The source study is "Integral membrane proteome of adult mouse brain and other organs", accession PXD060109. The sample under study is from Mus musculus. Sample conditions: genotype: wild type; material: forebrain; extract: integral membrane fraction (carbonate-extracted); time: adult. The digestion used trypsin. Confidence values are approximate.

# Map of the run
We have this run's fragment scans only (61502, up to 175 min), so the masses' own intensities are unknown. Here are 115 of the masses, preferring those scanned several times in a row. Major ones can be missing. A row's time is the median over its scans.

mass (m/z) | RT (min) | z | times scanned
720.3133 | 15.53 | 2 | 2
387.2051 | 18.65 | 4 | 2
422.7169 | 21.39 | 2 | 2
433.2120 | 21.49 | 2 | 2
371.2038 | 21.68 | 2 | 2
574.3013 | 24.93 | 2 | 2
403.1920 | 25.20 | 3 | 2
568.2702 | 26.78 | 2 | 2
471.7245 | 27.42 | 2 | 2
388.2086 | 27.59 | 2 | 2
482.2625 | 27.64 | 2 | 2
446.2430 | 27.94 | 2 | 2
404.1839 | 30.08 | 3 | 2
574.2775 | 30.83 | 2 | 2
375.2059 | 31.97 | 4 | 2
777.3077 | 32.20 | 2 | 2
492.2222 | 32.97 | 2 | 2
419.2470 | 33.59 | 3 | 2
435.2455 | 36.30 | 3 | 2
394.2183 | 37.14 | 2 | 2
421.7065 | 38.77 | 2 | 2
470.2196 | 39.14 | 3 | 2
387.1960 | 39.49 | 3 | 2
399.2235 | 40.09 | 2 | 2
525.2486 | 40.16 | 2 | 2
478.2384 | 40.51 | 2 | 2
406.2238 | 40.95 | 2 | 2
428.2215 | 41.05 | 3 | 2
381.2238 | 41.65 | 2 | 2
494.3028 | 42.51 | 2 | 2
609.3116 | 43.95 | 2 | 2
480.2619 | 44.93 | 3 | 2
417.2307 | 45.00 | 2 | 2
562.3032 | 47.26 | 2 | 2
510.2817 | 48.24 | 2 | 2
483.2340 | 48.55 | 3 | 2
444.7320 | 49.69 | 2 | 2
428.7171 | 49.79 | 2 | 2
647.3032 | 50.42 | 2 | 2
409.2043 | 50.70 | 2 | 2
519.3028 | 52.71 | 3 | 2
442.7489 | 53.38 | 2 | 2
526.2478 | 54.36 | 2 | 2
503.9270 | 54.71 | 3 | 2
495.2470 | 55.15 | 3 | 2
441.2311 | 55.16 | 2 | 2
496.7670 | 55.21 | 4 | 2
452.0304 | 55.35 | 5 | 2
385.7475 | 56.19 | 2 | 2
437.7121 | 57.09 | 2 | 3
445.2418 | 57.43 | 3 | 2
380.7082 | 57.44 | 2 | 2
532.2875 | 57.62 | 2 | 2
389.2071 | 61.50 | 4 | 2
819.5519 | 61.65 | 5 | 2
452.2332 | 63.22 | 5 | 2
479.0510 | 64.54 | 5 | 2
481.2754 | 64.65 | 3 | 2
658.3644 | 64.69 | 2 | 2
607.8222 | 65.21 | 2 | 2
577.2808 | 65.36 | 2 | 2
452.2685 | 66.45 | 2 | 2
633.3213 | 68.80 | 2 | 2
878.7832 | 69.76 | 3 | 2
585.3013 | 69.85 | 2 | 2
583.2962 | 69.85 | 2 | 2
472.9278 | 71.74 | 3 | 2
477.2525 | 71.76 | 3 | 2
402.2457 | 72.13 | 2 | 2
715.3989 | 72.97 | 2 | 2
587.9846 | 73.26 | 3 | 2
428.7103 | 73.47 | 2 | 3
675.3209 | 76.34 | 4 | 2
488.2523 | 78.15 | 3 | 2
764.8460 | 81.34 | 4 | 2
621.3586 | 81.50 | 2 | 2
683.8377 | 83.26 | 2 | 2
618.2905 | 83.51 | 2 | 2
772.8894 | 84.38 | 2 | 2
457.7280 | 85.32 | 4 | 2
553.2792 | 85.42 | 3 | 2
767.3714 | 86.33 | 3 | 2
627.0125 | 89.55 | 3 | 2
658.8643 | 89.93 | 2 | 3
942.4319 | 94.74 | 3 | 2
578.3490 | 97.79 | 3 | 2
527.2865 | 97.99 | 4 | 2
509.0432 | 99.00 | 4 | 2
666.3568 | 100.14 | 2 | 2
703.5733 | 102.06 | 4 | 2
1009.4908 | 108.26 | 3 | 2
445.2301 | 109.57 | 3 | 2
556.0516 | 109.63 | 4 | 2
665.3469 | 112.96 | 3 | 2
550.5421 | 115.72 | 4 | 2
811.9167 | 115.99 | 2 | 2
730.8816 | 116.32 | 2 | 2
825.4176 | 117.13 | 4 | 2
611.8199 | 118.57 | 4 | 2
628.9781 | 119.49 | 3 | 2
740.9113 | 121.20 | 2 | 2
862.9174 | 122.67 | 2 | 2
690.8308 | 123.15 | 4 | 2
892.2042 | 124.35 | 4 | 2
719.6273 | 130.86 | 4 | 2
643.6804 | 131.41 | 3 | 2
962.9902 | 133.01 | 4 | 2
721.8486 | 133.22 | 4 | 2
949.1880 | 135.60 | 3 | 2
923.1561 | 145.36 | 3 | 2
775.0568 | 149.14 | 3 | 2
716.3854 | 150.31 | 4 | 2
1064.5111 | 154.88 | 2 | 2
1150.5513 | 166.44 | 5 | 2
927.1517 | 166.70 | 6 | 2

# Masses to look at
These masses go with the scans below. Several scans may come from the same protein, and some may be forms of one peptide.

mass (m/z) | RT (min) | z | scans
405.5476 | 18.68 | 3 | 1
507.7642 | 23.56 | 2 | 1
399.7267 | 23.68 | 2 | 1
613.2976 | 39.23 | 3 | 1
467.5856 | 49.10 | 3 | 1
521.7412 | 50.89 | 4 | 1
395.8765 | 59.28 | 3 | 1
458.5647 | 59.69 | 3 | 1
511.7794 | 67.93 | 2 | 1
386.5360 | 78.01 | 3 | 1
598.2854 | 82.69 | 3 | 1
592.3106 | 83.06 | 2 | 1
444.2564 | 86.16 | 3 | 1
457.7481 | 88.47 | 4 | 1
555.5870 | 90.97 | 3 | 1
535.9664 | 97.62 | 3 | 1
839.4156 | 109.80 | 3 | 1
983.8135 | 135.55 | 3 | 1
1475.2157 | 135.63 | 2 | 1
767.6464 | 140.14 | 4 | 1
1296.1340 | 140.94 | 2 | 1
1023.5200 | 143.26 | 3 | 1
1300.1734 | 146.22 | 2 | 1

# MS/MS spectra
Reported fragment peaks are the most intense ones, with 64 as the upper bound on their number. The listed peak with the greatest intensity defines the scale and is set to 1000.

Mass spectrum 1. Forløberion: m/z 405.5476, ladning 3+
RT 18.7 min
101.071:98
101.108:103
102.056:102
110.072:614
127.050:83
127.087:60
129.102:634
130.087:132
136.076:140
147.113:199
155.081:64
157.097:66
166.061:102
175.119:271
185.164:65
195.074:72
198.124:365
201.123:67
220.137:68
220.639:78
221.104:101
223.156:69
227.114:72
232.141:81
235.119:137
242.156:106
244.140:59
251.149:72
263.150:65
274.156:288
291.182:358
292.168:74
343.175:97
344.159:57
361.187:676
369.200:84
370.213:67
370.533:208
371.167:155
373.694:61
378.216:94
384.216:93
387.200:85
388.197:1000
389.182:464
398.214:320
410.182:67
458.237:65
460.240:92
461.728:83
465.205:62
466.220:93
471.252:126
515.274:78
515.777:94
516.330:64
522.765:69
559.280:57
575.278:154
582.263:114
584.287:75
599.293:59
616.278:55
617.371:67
Peak identities: none
Peptide: unassigned

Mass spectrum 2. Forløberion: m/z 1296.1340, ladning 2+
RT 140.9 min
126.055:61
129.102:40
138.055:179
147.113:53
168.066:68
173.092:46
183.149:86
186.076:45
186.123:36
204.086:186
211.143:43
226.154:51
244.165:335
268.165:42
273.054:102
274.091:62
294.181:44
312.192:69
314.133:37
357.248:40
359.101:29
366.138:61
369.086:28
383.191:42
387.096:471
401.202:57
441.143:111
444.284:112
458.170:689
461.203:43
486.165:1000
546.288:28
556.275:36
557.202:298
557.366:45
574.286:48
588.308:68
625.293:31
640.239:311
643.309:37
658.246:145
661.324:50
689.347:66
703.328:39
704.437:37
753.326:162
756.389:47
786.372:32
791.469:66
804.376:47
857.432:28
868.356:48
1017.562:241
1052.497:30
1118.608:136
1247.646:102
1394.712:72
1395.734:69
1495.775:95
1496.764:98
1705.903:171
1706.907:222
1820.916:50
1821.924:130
Peak identities: y1 147.113; y2 244.165; y3 357.248; y4 444.284; y5 557.366; y6 704.437; y7 791.469; y9 1017.562; y10 1118.608; y11 1247.646; y12 1394.712; y13 1495.775; y15 1705.903; y16 1820.916; b2 273.054; b3 387.096; b4 486.165; b5 557.202; b6 658.246; y1-H2O 129.102; y2-H2O 226.154; y12-NH3++ 689.347; b3-H2O 369.086; b6-H2O 640.239; b7-H2O 753.326; b8-H2O 868.356; a3 359.101; a4 458.170; internal AT 173.092; internal PI-CO 183.149; internal PI 211.143; internal PIT-H2O 294.181; internal PIT 312.192; internal PES 314.133; internal ATLD 401.202; internal PESF 461.203; internal PESFI 574.286; y15 13C 1706.907
Peptide: C(pyrocam)ENVATLDPITFETPESFISLPK, probability 0.75; something else, probability 0.25
From: Neurexin-1 (Nrxn1, Q9CS84), if the peptide is right

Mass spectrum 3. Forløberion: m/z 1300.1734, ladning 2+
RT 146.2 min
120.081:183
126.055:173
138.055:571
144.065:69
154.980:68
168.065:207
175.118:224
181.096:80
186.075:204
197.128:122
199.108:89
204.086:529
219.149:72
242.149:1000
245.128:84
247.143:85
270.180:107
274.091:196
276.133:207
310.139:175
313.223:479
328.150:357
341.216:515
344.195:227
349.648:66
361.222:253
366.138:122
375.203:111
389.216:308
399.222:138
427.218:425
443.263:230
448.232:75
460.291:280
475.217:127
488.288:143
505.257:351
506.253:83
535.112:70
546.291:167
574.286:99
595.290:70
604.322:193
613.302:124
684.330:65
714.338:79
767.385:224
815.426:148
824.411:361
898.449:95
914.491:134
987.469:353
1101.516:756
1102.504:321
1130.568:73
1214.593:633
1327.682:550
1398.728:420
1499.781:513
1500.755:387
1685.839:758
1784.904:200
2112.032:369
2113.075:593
Peak identities: y1 175.118; y3 448.232; y4 505.257; y5 604.322; y6 767.385; y7 824.411; y8 987.469; y9 1101.516; y10 1214.593; y11 1327.682; y12 1398.728; y13 1499.781; y14 1685.839; y15 1784.904; y18 2112.032; b3 242.149; b4 341.216; b5 488.288; b8 815.426; b9 914.491; a4 313.223; a5 460.291; internal PT-H2O 181.096; internal PT 199.108; internal VF-CO 219.149; internal FP 245.128; internal VF 247.143; internal GLV 270.180; internal PTE-H2O 310.139; internal PTE 328.150; internal VFP 344.195; internal PTEV 427.218; internal FPTE 475.217; immonium F 120.081
Peptide: AGLVFPTEVWTALLNYGYVGC(cam)IR, probability 0.99
From: Neurexin-1 (Nrxn1, Q9CS84)

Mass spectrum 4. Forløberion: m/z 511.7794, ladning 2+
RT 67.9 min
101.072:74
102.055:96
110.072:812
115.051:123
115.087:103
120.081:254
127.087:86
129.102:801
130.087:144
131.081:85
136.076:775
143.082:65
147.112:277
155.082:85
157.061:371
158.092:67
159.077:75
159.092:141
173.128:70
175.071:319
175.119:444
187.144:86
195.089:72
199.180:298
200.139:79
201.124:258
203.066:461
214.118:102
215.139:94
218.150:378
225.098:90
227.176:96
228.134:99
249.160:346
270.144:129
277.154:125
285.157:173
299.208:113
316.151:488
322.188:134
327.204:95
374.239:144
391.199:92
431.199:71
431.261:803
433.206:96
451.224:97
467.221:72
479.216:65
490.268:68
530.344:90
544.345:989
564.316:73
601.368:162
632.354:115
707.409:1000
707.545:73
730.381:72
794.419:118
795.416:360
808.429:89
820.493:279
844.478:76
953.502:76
Peak identities: y1 147.112; y2 218.150; y4 374.239; y5 431.261; y6 544.345; y7 707.409; y8 820.493; b2 203.066; b3 316.151; b4 479.216; y1-H2O 129.102; y1-NH3 130.087; y2-H2O 200.139; y2-NH3 201.124; y3-H2O 299.208; a2 175.071; internal GG 115.051; internal GGV 214.118; internal IGG 228.134; internal LY-CO 249.160; internal LY 277.154; internal GGVA 285.157; internal IGGV 327.204; internal YIGG 391.199; immonium Y 136.076
Peptide: SDLYIGGVAK, probability 0.99
From: Neurexin-1 (Nrxn1, Q9CS84)

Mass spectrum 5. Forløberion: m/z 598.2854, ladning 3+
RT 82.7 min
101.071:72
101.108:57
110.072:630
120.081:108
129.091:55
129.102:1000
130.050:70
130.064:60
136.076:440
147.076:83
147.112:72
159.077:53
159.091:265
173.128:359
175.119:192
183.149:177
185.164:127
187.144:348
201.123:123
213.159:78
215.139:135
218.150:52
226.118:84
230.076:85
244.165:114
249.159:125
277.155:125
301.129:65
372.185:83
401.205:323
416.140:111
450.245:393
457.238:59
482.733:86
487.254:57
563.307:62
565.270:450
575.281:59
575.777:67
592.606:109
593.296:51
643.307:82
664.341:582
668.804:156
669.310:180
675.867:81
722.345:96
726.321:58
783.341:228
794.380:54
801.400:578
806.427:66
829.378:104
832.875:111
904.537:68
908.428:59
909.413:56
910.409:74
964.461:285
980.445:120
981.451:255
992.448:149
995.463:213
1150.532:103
Peak identities: y1 175.119; y3 450.245; y4 565.270; y5 664.341; y6 801.400; y6++ 401.205; y7 964.461; y7++ 482.733; y8 1150.532; y8++ 575.777; y10++ 668.804; y11++ 726.321; y12++ 783.341; y13++ 832.875; b4 457.238; b6 643.307; b7 829.378; b8 992.448; a1 101.108; p-NH3+++ 592.606; internal ND 230.076; internal YH 301.129; internal NDGE 416.140; immonium Q 101.071; immonium H 110.072; immonium F 120.081; immonium Y 136.076; immonium W 159.091; y10++ 13C 669.310
Peptide: KVNDGEWYHVDFQR, probability 0.99
From: Neurexin-1 (Nrxn1, Q9CS84)

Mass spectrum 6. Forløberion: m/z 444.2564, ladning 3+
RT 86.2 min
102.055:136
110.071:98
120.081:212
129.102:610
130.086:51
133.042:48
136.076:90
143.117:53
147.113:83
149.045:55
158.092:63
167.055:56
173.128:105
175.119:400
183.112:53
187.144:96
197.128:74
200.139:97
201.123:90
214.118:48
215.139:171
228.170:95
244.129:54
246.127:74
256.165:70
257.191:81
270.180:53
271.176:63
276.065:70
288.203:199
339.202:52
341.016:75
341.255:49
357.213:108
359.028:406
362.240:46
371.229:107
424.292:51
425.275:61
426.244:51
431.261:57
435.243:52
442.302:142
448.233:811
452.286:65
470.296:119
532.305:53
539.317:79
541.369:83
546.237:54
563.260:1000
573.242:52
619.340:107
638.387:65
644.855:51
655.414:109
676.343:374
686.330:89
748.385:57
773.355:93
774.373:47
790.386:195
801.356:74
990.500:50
Peak identities: y1 175.119; y2 288.203; y3 448.233; y4 563.260; y5 676.343; y6 790.386; y8 990.500; b2 228.170; b3 341.255; b4 442.302; b5 541.369; b6 655.414; y1-NH3 158.092; y2-NH3 271.176; y4-NH3 546.237; y6-NH3 773.355; b4-H2O 424.292; b4-NH3 425.275; b6-NH3 638.387; internal TV-CO 173.128; internal TV-H2O 183.112; internal LT-CO 187.144; internal LT-H2O 197.128; internal TV 201.123; internal VN 214.118; internal LT 215.139; internal DC(cam) 276.065; immonium C(cam) 133.042
Peptide: VKLTVNLDC(cam)IR, probability 0.98
From: Neurexin-1 (Nrxn1, Q9CS84)

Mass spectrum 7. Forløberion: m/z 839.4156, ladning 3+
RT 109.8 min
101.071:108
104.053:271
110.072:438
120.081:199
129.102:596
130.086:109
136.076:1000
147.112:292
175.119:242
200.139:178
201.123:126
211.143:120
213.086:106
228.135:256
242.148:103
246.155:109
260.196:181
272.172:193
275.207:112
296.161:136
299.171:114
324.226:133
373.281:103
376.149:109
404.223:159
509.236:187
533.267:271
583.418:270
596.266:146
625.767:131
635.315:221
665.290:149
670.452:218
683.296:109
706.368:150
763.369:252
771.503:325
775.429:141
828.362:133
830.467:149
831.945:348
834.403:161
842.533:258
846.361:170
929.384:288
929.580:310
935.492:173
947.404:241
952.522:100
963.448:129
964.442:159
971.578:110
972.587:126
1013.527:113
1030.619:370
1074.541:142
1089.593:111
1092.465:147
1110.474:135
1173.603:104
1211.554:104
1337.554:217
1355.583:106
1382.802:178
Peak identities: y1 147.112; y2 260.196; y3 373.281; y5 583.418; y6 670.452; y7 771.503; y8 842.533; y9 929.580; y10 1030.619; b4 509.236; b5 596.266; b6 683.296; b7 846.361; b8 947.404; b9 1110.474; b12 1355.583; y1-H2O 129.102; y1-NH3 130.086; b6-H2O 665.290; b7-H2O 828.362; b9-H2O 1092.465; b11-H2O++ 625.767; b12-H2O 1337.554; internal PI 211.143; internal PII 324.226; immonium M 104.053; immonium H 110.072; immonium Y 136.076
Peptide: (ac)-TDIHSSYTYTGSMTSATSPIILK, probability 0.99
From: Isoform 3 of Catenin alpha-2 (Ctnna2, Q61301-3)

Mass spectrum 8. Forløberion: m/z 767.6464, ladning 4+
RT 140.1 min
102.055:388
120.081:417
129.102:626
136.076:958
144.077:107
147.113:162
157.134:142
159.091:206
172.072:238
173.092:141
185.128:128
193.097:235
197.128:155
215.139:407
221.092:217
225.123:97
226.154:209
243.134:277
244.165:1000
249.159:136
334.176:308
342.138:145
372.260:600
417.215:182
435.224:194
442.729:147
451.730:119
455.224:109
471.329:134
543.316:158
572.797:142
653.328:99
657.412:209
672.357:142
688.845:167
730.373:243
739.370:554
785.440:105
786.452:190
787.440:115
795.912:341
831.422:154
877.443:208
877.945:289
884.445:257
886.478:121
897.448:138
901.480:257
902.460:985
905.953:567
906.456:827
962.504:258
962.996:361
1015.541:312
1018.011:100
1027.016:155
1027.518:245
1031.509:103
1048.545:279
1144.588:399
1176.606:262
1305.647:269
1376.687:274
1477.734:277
Peak identities: y1 147.113; y2 244.165; y3 372.260; y4 471.329; y5 657.412; y6 786.452; y7 901.480; y8 1048.545; y9 1176.606; y10 1305.647; y10++ 653.328; y11 1376.687; y11++ 688.845; y14++ 877.443; y15++ 905.953; y16++ 962.504; y17++ 1027.016; b2 172.072; b7 730.373; b8 831.422; b9 902.460; b9++ 451.730; b10 1015.541; b11 1144.588; b11++ 572.797; y1-H2O 129.102; y2-H2O 226.154; y15-NH3++ 897.448; y17-H2O++ 1018.011; b4-H2O 342.138; b5-H2O 455.224; b9-H2O 884.445; b9-H2O++ 442.729; a2 144.077; internal AI-CO 157.134; internal TA 173.092; internal AI 185.128; internal GY-CO 193.097; internal TL-H2O 197.128; internal TL 215.139; internal GY 221.092; internal IE-H2O 225.123; internal IE 243.134; internal LGY 334.176; internal GYLT 435.224; immonium E 102.055; immonium F 120.081; immonium Y 136.076; immonium W 159.091; y14++ 13C 877.945; y15++ 13C 906.456; y17++ 13C 1027.518
Peptide: NGSTLKETAIELGYLTAEQFDEWVKPK, probability 0.99
From: Fumarate hydratase, mitochondrial (Fh, P97807)

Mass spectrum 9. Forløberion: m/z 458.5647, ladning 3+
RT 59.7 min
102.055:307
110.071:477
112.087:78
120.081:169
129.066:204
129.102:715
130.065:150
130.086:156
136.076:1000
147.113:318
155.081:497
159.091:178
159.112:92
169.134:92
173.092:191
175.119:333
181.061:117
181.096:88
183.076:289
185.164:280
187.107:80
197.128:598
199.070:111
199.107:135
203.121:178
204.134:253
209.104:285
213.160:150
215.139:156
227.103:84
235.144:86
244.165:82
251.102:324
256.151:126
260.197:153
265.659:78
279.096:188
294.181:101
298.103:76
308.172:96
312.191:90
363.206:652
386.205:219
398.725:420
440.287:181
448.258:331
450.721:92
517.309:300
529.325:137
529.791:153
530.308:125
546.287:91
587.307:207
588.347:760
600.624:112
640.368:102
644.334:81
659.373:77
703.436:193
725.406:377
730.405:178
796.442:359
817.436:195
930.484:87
Peak identities: y1 175.119; y4 517.309; y5 588.347; y6 725.406; y6++ 363.206; y7 796.442; y7++ 398.725; y8++ 448.258; y9++ 529.791; y10++ 587.307; b2-H2O 183.076; b3-H2O 298.103; a1 102.055; a2 173.092; internal AH 209.104; internal DY-CO 251.102; internal DY 279.096; internal VAH 308.172; immonium H 110.071; immonium R-NH3 112.087; immonium Y 136.076
Peptide: EADYVAHATQLR, probability 0.99
From: Heme-binding protein 1 (Hebp1, Q9R257)

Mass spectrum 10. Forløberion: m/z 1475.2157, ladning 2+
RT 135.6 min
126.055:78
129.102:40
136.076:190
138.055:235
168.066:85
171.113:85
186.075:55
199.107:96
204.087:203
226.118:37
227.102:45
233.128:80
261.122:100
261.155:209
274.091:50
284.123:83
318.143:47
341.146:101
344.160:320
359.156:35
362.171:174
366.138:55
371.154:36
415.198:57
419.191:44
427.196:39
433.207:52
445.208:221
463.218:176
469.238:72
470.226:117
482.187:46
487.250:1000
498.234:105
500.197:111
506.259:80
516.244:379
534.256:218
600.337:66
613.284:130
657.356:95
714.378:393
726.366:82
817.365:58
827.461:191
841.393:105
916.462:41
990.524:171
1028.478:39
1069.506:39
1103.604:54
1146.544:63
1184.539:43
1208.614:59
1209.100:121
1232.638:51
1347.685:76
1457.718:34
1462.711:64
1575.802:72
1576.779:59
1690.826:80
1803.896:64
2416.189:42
Peak identities: y2 261.155; y4 487.250; y5 600.337; y6 657.356; y7 714.378; y8 827.461; y9 990.524; y10 1103.604; y11 1232.638; y12 1347.685; y13 1462.711; y14 1575.802; y15 1690.826; y16 1803.896; y22 2416.189; y22++ 1208.614; b2 199.107; b3 362.171; b4 463.218; b5 534.256; b8 817.365; b11 1146.544; y1-H2O 129.102; y4-H2O 469.238; y4-NH3 470.226; b3-H2O 344.160; b4-H2O 445.208; b5-H2O 516.244; a2 171.113; a5 506.259; internal APG 226.118; internal PE 227.102; internal PY-CO 233.128; internal PY 261.122; internal PGE 284.123; internal PEN 341.146; internal PGES 371.154; internal PYTA 433.207; internal PGESE 500.197; internal PGESEI 613.284; immonium Y 136.076
Peptide: TPYTAPGESEILDLDDELYLGGLPENK, probability 0.99
From: Neurexin-1 (Nrxn1, Q9CS84)

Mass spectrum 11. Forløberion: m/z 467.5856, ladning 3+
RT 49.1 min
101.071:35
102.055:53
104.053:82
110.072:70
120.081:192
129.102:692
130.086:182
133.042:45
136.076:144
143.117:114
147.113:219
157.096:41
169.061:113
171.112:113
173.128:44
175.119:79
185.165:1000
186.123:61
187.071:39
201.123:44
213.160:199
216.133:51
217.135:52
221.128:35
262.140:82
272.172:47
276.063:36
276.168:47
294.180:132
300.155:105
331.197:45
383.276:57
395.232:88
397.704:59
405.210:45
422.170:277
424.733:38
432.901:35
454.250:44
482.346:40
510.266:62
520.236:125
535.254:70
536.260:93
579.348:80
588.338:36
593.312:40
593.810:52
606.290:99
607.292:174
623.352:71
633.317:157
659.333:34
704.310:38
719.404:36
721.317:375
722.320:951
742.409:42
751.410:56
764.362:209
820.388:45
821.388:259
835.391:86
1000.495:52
Peak identities: y1 147.113; y2 294.180; y3 395.232; y5 579.348; y6 742.409; y8 1000.495; y10++ 593.312; b2 216.133; b6 659.333; y1-H2O 129.102; y1-NH3 130.086; y2-H2O 276.168; immonium E 102.055; immonium F 120.081; immonium Y 136.076; y10++ 13C 593.810
Peptide: SKGKEEYIATFK, probability 0.99
From: Neurexin-1 (Nrxn1, Q9CS84)
Further peaks fit a co-eluting peptide: VAMIDETR, 2+, precursor 467.74. Ions: b2 171.112; y1 175.119; y3 405.210; y4 520.236; y5 633.317; y6 764.362; y7 835.391

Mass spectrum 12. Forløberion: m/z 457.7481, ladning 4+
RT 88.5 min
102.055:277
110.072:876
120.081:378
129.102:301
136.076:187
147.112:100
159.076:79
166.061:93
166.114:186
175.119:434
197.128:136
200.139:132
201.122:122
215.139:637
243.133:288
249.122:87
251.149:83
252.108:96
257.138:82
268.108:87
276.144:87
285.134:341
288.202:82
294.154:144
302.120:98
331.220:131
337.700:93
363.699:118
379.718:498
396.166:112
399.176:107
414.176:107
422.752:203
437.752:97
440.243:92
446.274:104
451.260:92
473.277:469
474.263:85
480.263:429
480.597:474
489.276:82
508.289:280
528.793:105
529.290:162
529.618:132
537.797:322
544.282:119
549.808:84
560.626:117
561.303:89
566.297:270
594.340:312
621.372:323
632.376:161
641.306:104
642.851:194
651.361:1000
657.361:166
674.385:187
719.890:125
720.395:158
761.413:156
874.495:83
Peak identities: y1 175.119; y2 331.220; y2++ 166.114; y5++ 337.700; y7++ 422.752; y8++ 473.277; y9++ 537.797; y10++ 594.340; y11++ 651.361; y12++ 719.890; y12+++ 480.263; y13+++ 529.290; b2 243.133; b5 641.306; y4-NH3 544.282; y5-NH3 657.361; y9-H2O++ 528.793; y11-NH3++ 642.851; a2 215.139; internal TG 159.076; internal HN 252.108; internal FH-CO 257.138; internal FH 285.134; internal EFH-H2O 396.166; internal FHN 399.176; internal EFH 414.176; immonium E 102.055; immonium H 110.072; immonium F 120.081; y12+++ 13C 480.597; y12++ 13C 720.395
Peptide: LEFHNIETGIITERR, probability 0.99
From: Neurexin-1 (Nrxn1, Q9CS84)

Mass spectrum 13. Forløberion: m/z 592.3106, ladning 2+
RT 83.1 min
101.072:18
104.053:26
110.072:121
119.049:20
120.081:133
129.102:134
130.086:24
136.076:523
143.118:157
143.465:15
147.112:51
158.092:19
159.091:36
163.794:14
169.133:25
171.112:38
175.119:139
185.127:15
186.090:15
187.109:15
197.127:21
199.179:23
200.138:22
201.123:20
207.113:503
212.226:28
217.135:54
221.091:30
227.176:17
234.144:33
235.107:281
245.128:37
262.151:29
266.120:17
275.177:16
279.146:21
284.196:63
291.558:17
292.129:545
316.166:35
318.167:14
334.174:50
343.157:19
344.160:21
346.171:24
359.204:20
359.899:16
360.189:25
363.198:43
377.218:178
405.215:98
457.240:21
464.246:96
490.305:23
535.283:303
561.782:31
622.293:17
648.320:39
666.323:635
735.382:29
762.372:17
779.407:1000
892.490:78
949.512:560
Peak identities: y1 175.119; y2 262.151; y3 363.198; y4 464.246; y5 535.283; y6 666.323; y7 779.407; y8 892.490; y9 949.512; b2 235.107; b3 292.129; b4 405.215; y1-NH3 158.092; y3-NH3 346.171; a2 207.113; a4 377.218; internal GI-CO 143.118; internal GI 171.112; internal IL-CO 199.179; internal YG 221.091; internal IL 227.176; internal GIL 284.196; internal LMA 316.166; internal YGI 334.174; immonium M 104.053; immonium Y 136.076
Peptide: AYGILMATTSR, probability 0.99
From: Neurexin-1 (Nrxn1, Q9CS84)

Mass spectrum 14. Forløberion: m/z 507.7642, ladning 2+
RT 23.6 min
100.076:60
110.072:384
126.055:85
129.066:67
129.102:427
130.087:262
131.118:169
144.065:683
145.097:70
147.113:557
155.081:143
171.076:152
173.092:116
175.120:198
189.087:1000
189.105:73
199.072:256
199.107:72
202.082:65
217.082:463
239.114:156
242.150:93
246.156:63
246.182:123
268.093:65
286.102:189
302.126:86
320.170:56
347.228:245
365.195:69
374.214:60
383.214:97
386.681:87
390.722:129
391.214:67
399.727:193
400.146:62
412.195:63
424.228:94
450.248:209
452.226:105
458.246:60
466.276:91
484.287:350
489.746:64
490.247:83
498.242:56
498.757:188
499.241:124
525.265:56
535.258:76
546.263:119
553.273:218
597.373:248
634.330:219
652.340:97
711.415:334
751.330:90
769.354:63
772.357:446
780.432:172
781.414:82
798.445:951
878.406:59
Peak identities: y1 147.113; y2 246.182; y3 347.228; y4 484.287; y5 597.373; y6 711.415; y7 798.445; y7++ 399.727; y8++ 450.248; b2 217.082; b7 769.354; y1-H2O 129.102; y1-NH3 130.087; y4-H2O 466.276; y7-H2O 780.432; y7-NH3 781.414; y7-H2O++ 390.722; y7-NH3++ 391.214; b2-H2O 199.072; b3-H2O 286.102; b4-H2O 400.146; b7-H2O 751.330; a2 189.087; p-H2O++ 498.757; internal SN 202.082; internal HT 239.114; internal NLH 365.195; internal SNLH 452.226; immonium H 110.072
Peptide: DTSNLHTVK, probability 0.99
From: Neurexin-1 (Nrxn1, Q9CS84)

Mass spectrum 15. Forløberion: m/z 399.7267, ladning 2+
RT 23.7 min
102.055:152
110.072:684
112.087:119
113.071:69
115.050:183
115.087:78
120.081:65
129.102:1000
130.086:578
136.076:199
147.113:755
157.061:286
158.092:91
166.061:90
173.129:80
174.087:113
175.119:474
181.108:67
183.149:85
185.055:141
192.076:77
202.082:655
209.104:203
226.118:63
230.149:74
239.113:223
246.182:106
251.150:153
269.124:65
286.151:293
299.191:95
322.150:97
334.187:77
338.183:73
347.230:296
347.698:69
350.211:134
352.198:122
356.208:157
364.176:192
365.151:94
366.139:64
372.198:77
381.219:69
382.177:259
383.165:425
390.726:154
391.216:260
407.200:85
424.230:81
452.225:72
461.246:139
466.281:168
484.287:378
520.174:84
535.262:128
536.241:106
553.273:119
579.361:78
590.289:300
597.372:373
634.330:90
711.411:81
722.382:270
Relative to scan 14, the neutral mass is about 216.08 Da lighter. Shared peaks include scan 14's y1, y2, y3, y4, y5 and y6. Shifted by that mass: that scan's b7 to 553.273 (b5 here).
Peak identities: y1 147.113; y2 246.182; y3 347.230; y4 484.287; y5 597.372; y5++ 299.191; y6 711.411; y6++ 356.208; b2 202.082; b4 452.225; b5 553.273; y1-H2O 129.102; y1-NH3 130.086; y4-H2O 466.281; y5-H2O 579.361; y6-NH3++ 347.698; b2-NH3 185.055; b5-H2O 535.262; b5-NH3 536.241; b6-H2O 634.330; a2 174.087; a4 424.230; p-H2O++ 390.726; p-NH3++ 391.216; internal HT 239.113; internal LH 251.150; internal LHT-H2O 334.187; internal HTV 338.183; internal LHT 352.198; immonium H 110.072
Peptide: SNLHTVK, probability 0.99
From: Neurexin-1 (Nrxn1, Q9CS84)

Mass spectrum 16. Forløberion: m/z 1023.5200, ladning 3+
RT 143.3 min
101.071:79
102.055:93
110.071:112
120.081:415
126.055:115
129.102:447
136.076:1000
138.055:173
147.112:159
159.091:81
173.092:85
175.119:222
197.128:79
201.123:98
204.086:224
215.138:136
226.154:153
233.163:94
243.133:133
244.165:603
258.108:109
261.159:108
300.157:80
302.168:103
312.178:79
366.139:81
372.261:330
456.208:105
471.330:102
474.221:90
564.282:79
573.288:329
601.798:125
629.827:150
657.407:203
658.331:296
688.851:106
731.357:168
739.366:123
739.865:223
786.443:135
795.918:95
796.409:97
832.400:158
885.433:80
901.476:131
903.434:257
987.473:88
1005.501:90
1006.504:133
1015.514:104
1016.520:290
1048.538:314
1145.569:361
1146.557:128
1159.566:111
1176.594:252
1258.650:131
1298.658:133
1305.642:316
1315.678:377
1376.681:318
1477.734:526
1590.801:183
Against scan 8, this peptide measures about 0.98 Da heavier. Shared peaks include that scan's y5, y6, y7, y8, y9, y10, y11 and y11++. Shifted by that mass: that scan's b7 to 731.357, b8 to 832.400, b9 to 903.434, b10 to 1016.520, b11 to 1145.569.
Peak identities: y1 147.112; y2 244.165; y3 372.261; y4 471.330; y5 657.407; y6 786.443; y7 901.476; y8 1048.538; y9 1176.594; y10 1305.642; y11 1376.681; y11++ 688.851; y12 1477.734; y12++ 739.366; y13 1590.801; y13++ 795.918; b5 474.221; b7 731.357; b8 832.400; b9 903.434; b10 1016.520; b11 1145.569; b11++ 573.288; b12 1258.650; b12++ 629.827; b13 1315.678; b13++ 658.331; b14++ 739.865; b15++ 796.409; y1-H2O 129.102; y2-H2O 226.154; y9-NH3 1159.566; b5-H2O 456.208; b9-H2O 885.433; b11-H2O++ 564.282; b13-NH3 1298.658; internal TA 173.092; internal TL-H2O 197.128; internal TL 215.138; internal IE 243.133; internal EQ 258.108; internal ELG 300.157; internal STL 302.168; immonium Q 101.071; immonium E 102.055; immonium F 120.081; immonium Y 136.076; immonium W 159.091
Peptide: N(deam)GSTLKETAIELGYLTAEQFDEWVKPK, probability 0.95
From: Fumarate hydratase, mitochondrial (Fh, P97807)

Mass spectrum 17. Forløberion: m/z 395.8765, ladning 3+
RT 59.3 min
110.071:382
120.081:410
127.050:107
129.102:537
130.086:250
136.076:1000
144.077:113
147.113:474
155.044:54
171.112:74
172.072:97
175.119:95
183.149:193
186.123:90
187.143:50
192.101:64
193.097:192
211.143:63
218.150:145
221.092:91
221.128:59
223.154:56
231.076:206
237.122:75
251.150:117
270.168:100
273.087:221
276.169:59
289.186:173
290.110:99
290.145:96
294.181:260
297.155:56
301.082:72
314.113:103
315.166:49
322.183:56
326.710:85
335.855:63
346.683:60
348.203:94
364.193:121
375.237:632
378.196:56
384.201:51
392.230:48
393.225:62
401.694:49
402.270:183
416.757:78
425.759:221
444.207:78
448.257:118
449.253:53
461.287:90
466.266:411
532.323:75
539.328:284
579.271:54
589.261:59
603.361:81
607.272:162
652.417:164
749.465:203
Compared with scan 11, this peptide measures about 215.13 Da lighter. Shared peaks include that scan's y1 and y2. Moved by the same mass: scan 11's b6 to 444.207 (b4 here).
Peak identities: y1 147.113; y2 294.181; y4 466.266; b2 186.123; b3 315.166; b4 444.207; b5 607.272; y1-H2O 129.102; y1-NH3 130.086; y2-H2O 276.169; y4-H2O 448.257; b3-H2O 297.155; b5-H2O 589.261; immonium F 120.081; immonium Y 136.076
Peptide: GKEEYIATFK, probability 0.99
From: Neurexin-1 (Nrxn1, Q9CS84)
Further peaks fit a co-eluting peptide: NGYTPLHIAAK, 3+, precursor 395.55. Ions: b2 172.072; y2 218.150; y3 289.186; y4 402.270; y5 539.328; y6 652.417; y7 749.465

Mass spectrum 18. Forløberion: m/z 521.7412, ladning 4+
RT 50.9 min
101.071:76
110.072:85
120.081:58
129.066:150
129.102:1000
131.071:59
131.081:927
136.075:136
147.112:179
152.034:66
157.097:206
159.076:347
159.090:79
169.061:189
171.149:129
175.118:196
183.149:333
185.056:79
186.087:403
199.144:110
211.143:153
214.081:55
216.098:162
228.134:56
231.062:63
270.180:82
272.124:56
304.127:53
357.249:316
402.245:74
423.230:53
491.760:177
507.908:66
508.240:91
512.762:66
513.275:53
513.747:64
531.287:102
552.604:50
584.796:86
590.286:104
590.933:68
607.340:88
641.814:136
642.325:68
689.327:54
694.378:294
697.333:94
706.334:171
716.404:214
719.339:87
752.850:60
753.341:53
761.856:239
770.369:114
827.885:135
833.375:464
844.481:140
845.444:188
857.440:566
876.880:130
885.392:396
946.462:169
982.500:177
Peak identities: y1 175.118; y3 402.245; y4 531.287; y6 716.404; y7 845.444; y7++ 423.230; y8 982.500; y8++ 491.760; y9++ 584.796; y10++ 641.814; y11++ 706.334; y12++ 770.369; y13++ 827.885; y14++ 885.392; b2 159.076; b3 216.098; y4-H2O 513.275; y11-H2O++ 697.333; y12-NH3++ 761.856; y14-NH3++ 876.880; a2 131.081; internal AGV 228.134; internal GVD 272.124; immonium Q 101.071; immonium H 110.072; immonium W 159.090
Peptide: SAGVDDQENWHEGKENIR, probability 0.99
From: Cytosol aminopeptidase (Lap3, Q9CPY7)

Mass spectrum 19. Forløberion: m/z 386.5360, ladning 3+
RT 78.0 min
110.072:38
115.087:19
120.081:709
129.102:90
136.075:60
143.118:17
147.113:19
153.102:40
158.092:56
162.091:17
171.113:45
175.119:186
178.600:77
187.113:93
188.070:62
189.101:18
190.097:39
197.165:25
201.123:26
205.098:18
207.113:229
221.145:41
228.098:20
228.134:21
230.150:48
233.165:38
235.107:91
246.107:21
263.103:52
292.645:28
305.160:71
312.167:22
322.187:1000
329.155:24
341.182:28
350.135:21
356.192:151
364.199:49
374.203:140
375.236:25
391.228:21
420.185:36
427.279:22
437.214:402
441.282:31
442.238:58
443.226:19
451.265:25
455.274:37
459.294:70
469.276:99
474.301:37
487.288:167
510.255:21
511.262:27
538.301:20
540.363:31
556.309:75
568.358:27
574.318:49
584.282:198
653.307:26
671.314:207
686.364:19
Peak identities: y1 175.119; y2 322.187; y3 437.214; y4 584.282; y4++ 292.645; y5 671.314; b2 230.150; b4 374.203; b5 487.288; b6 574.318; y1-NH3 158.092; y2-NH3 305.160; y3-NH3 420.185; y5-H2O 653.307; b4-H2O 356.192; b4-H2O++ 178.600; b5-H2O 469.276; b6-H2O 556.309; a5 459.294; internal SI 201.123; internal SF-CO 207.113; internal TGS-H2O 228.098; internal SF 235.107; internal TGS 246.107; internal FD 263.103; internal SFD 350.135; immonium F 120.081
Peptide: KTGSISFDFR, probability 0.99
From: Neurexin-1 (Nrxn1, Q9CS84)

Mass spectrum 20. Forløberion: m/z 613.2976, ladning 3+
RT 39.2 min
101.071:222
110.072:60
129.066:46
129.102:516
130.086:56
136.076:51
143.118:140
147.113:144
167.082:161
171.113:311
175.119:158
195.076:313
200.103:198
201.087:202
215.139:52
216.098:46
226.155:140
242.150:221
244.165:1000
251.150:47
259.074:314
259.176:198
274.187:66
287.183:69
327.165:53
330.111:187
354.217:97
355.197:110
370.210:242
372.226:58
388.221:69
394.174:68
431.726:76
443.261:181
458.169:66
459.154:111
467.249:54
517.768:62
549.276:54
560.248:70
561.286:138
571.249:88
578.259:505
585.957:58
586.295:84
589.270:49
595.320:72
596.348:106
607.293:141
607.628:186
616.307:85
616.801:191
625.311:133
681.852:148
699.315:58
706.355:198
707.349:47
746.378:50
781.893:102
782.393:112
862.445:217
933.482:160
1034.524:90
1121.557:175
Peak identities: y1 147.113; y3 394.174; y5 578.259; y6 706.355; y8 862.445; y8++ 431.726; y9 933.482; y9++ 467.249; y10 1034.524; y10++ 517.768; y11 1121.557; y11++ 561.286; y12++ 625.311; y13++ 681.852; y14++ 746.378; y15++ 781.893; b5 589.270; y1-H2O 129.102; y1-NH3 130.086; y5-H2O 560.248; y12-H2O++ 616.307; y12-NH3++ 616.801; b2-NH3 259.074; b3-NH3 330.111; b4-H2O 458.169; b4-NH3 459.154; b5-H2O 571.249; b6-H2O 699.315; a1 101.071; p-H2O+++ 607.293; p-NH3+++ 607.628; internal AG 129.066; internal AE 201.087; internal QS 216.098; internal KP 226.155; internal IQ 242.150; y15++ 13C 782.393
Peptide: QM(ox)AEIQSTAGVKPSC(cam)SK, probability 0.99
From: Neurexin-1 (Nrxn1, Q9CS84)

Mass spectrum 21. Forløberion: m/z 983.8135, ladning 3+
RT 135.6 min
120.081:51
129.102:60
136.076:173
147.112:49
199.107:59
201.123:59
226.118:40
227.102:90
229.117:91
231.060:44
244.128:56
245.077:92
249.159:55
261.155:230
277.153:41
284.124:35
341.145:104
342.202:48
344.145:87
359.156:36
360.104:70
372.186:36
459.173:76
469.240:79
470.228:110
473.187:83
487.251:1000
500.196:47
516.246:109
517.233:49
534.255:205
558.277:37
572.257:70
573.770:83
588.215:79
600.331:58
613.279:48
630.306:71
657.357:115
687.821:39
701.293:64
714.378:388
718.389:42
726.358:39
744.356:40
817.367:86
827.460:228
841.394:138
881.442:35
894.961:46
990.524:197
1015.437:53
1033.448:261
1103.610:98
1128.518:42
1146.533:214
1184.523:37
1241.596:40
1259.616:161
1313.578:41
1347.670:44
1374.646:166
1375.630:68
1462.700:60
Same neutral mass as scan 10, at another charge and at about the same time. Shared peaks include that scan's y5, y6, y7, y8, y9, y10, y12 and y13.
Peak identities: y1 147.112; y2 261.155; y4 487.251; y4++ 244.128; y5 600.331; y6 657.357; y7 714.378; y8 827.460; y9 990.524; y10 1103.610; y12 1347.670; y13 1462.700; b2 199.107; b5 534.255; b8 817.367; b10 1033.448; b11 1146.533; b12 1259.616; b13 1374.646; y1-H2O 129.102; y3-H2O 372.186; y4-H2O 469.240; y4-NH3 470.228; b5-H2O 516.246; b10-H2O 1015.437; b11-H2O 1128.518; b12-H2O 1241.596; internal LD-CO 201.123; internal APG 226.118; internal PE 227.102; internal LD 229.117; internal DD 231.060; internal DE 245.077; internal LY-CO 249.159; internal LY 277.153; internal PGE 284.124; internal PEN 341.145; internal ILD 342.202; internal DLD 344.145; internal DDE 360.104; internal DLDD 459.173; internal LDDE 473.187; internal PGESE 500.196; internal PGESEI 613.279; immonium Y 136.076
Peptide: TPYTAPGESEILDLDDELYLGGLPENK, probability 0.99
From: Neurexin-1 (Nrxn1, Q9CS84)

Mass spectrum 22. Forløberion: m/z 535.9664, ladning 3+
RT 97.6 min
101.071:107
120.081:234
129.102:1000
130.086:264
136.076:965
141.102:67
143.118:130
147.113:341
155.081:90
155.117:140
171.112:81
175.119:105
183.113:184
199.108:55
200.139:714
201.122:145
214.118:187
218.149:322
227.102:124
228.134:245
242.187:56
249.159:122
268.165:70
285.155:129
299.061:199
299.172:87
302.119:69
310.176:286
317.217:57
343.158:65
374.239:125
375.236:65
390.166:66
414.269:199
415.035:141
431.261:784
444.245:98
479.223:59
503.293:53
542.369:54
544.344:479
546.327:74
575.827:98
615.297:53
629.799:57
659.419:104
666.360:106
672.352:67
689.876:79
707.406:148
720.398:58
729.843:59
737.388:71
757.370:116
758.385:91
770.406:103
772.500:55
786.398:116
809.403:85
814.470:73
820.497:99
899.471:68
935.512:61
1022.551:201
Against scan 4, this peptide measures about 583.33 Da heavier. The peaks in common include that scan's y1, y2, y4, y5, y6, y7 and y8. Moved by the same mass: scan 4's b2 to 786.398 (b7 here), b3 to 899.471 (b8 here).
Peak identities: y1 147.113; y2 218.149; y3 317.217; y4 374.239; y5 431.261; y6 544.344; y7 707.406; y8 820.497; y9 935.512; y10 1022.551; y11++ 575.827; y13++ 689.876; b2 228.134; b3 343.158; b7 786.398; b8 899.471; y1-H2O 129.102; y1-NH3 130.086; y2-NH3 201.122; a2 200.139; internal IG-CO 143.118; internal IG 171.112; internal GGV 214.118; internal LK 242.187; internal GGVA 285.155; internal DLKS 444.245; immonium Y 136.076
Peptide: NLDLKSDLYIGGVAK, probability 0.99
From: Neurexin-1 (Nrxn1, Q9CS84)

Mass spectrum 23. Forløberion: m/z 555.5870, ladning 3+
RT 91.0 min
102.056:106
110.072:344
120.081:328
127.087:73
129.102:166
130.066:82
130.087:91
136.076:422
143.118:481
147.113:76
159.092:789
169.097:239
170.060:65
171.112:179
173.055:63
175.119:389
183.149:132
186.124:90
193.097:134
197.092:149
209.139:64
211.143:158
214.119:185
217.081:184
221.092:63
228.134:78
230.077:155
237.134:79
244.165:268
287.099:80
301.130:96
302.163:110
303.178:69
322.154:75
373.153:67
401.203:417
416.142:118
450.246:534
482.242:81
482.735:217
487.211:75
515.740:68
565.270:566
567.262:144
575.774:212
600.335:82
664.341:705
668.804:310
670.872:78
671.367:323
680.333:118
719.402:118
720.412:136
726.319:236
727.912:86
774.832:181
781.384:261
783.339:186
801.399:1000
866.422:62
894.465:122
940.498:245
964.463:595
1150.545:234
Against scan 5, this peptide measures about 128.10 Da lighter. The peaks in common include scan 5's y6++, y7, y7++, y8, y8++, y10++, y11++ and y12++.
Peak identities: y1 175.119; y2 303.178; y3 450.246; y4 565.270; y5 664.341; y6 801.399; y6++ 401.203; y7 964.463; y7++ 482.735; y8 1150.545; y8++ 575.774; y10++ 668.804; y11++ 726.319; y12++ 783.339; b2 214.119; y8-NH3++ 567.262; y12-NH3++ 774.832; b2-NH3 197.092; a2 186.124; internal DG 173.055; internal HV-CO 209.139; internal ND 230.077; internal HV 237.134; internal NDG 287.099; internal YH 301.130; internal GEW 373.153; internal NDGE 416.142; internal WYH 487.211; immonium E 102.056; immonium H 110.072; immonium F 120.081; immonium Y 136.076; immonium W 159.092
Peptide: VNDGEWYHVDFQR, probability 0.99
From: Neurexin-1 (Nrxn1, Q9CS84)

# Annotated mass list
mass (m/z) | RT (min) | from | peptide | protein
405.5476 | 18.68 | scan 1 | unknown | -
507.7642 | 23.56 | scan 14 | DTSNLHTVK | Nrxn1
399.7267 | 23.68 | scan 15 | SNLHTVK | Nrxn1
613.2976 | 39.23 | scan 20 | QM(ox)AEIQSTAGVKPSC(cam)SK | Nrxn1
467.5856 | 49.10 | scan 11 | SKGKEEYIATFK | Nrxn1
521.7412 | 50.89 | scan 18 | SAGVDDQENWHEGKENIR | Lap3
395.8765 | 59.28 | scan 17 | GKEEYIATFK | Nrxn1
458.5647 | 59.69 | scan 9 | EADYVAHATQLR | Hebp1
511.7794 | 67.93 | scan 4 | SDLYIGGVAK | Nrxn1
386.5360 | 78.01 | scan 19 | KTGSISFDFR | Nrxn1
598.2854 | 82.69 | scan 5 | KVNDGEWYHVDFQR | Nrxn1
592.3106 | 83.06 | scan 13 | AYGILMATTSR | Nrxn1
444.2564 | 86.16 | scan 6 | VKLTVNLDC(cam)IR | Nrxn1
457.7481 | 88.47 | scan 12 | LEFHNIETGIITERR | Nrxn1
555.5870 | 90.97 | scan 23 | VNDGEWYHVDFQR | Nrxn1
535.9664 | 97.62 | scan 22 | NLDLKSDLYIGGVAK | Nrxn1
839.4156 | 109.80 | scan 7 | (ac)-TDIHSSYTYTGSMTSATSPIILK | Ctnna2
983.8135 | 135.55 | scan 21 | TPYTAPGESEILDLDDELYLGGLPENK | Nrxn1
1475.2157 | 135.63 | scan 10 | TPYTAPGESEILDLDDELYLGGLPENK | Nrxn1
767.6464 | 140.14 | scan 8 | NGSTLKETAIELGYLTAEQFDEWVKPK | Fh
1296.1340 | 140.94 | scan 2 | C(pyrocam)ENVATLDPITFETPESFISLPK (uncertain) | Nrxn1, if the peptide is right
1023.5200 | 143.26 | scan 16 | N(deam)GSTLKETAIELGYLTAEQFDEWVKPK | Fh
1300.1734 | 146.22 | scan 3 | AGLVFPTEVWTALLNYGYVGC(cam)IR | Nrxn1

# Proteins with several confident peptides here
- Scans 3, 4, 5, 6, 10, 11, 12, 13, 14, 15, 17, 19, 20, 21, 22 and 23: 15 peptides of Neurexin-1 (Nrxn1, Q9CS84). These scans cover residues 276-287, 507-516, 576-589, 603-652, 665-681, 758-768, 783-793, 849-863, 1003-1011 and 1026-1040 of its 1514 residues. Scan 2 may belong here too.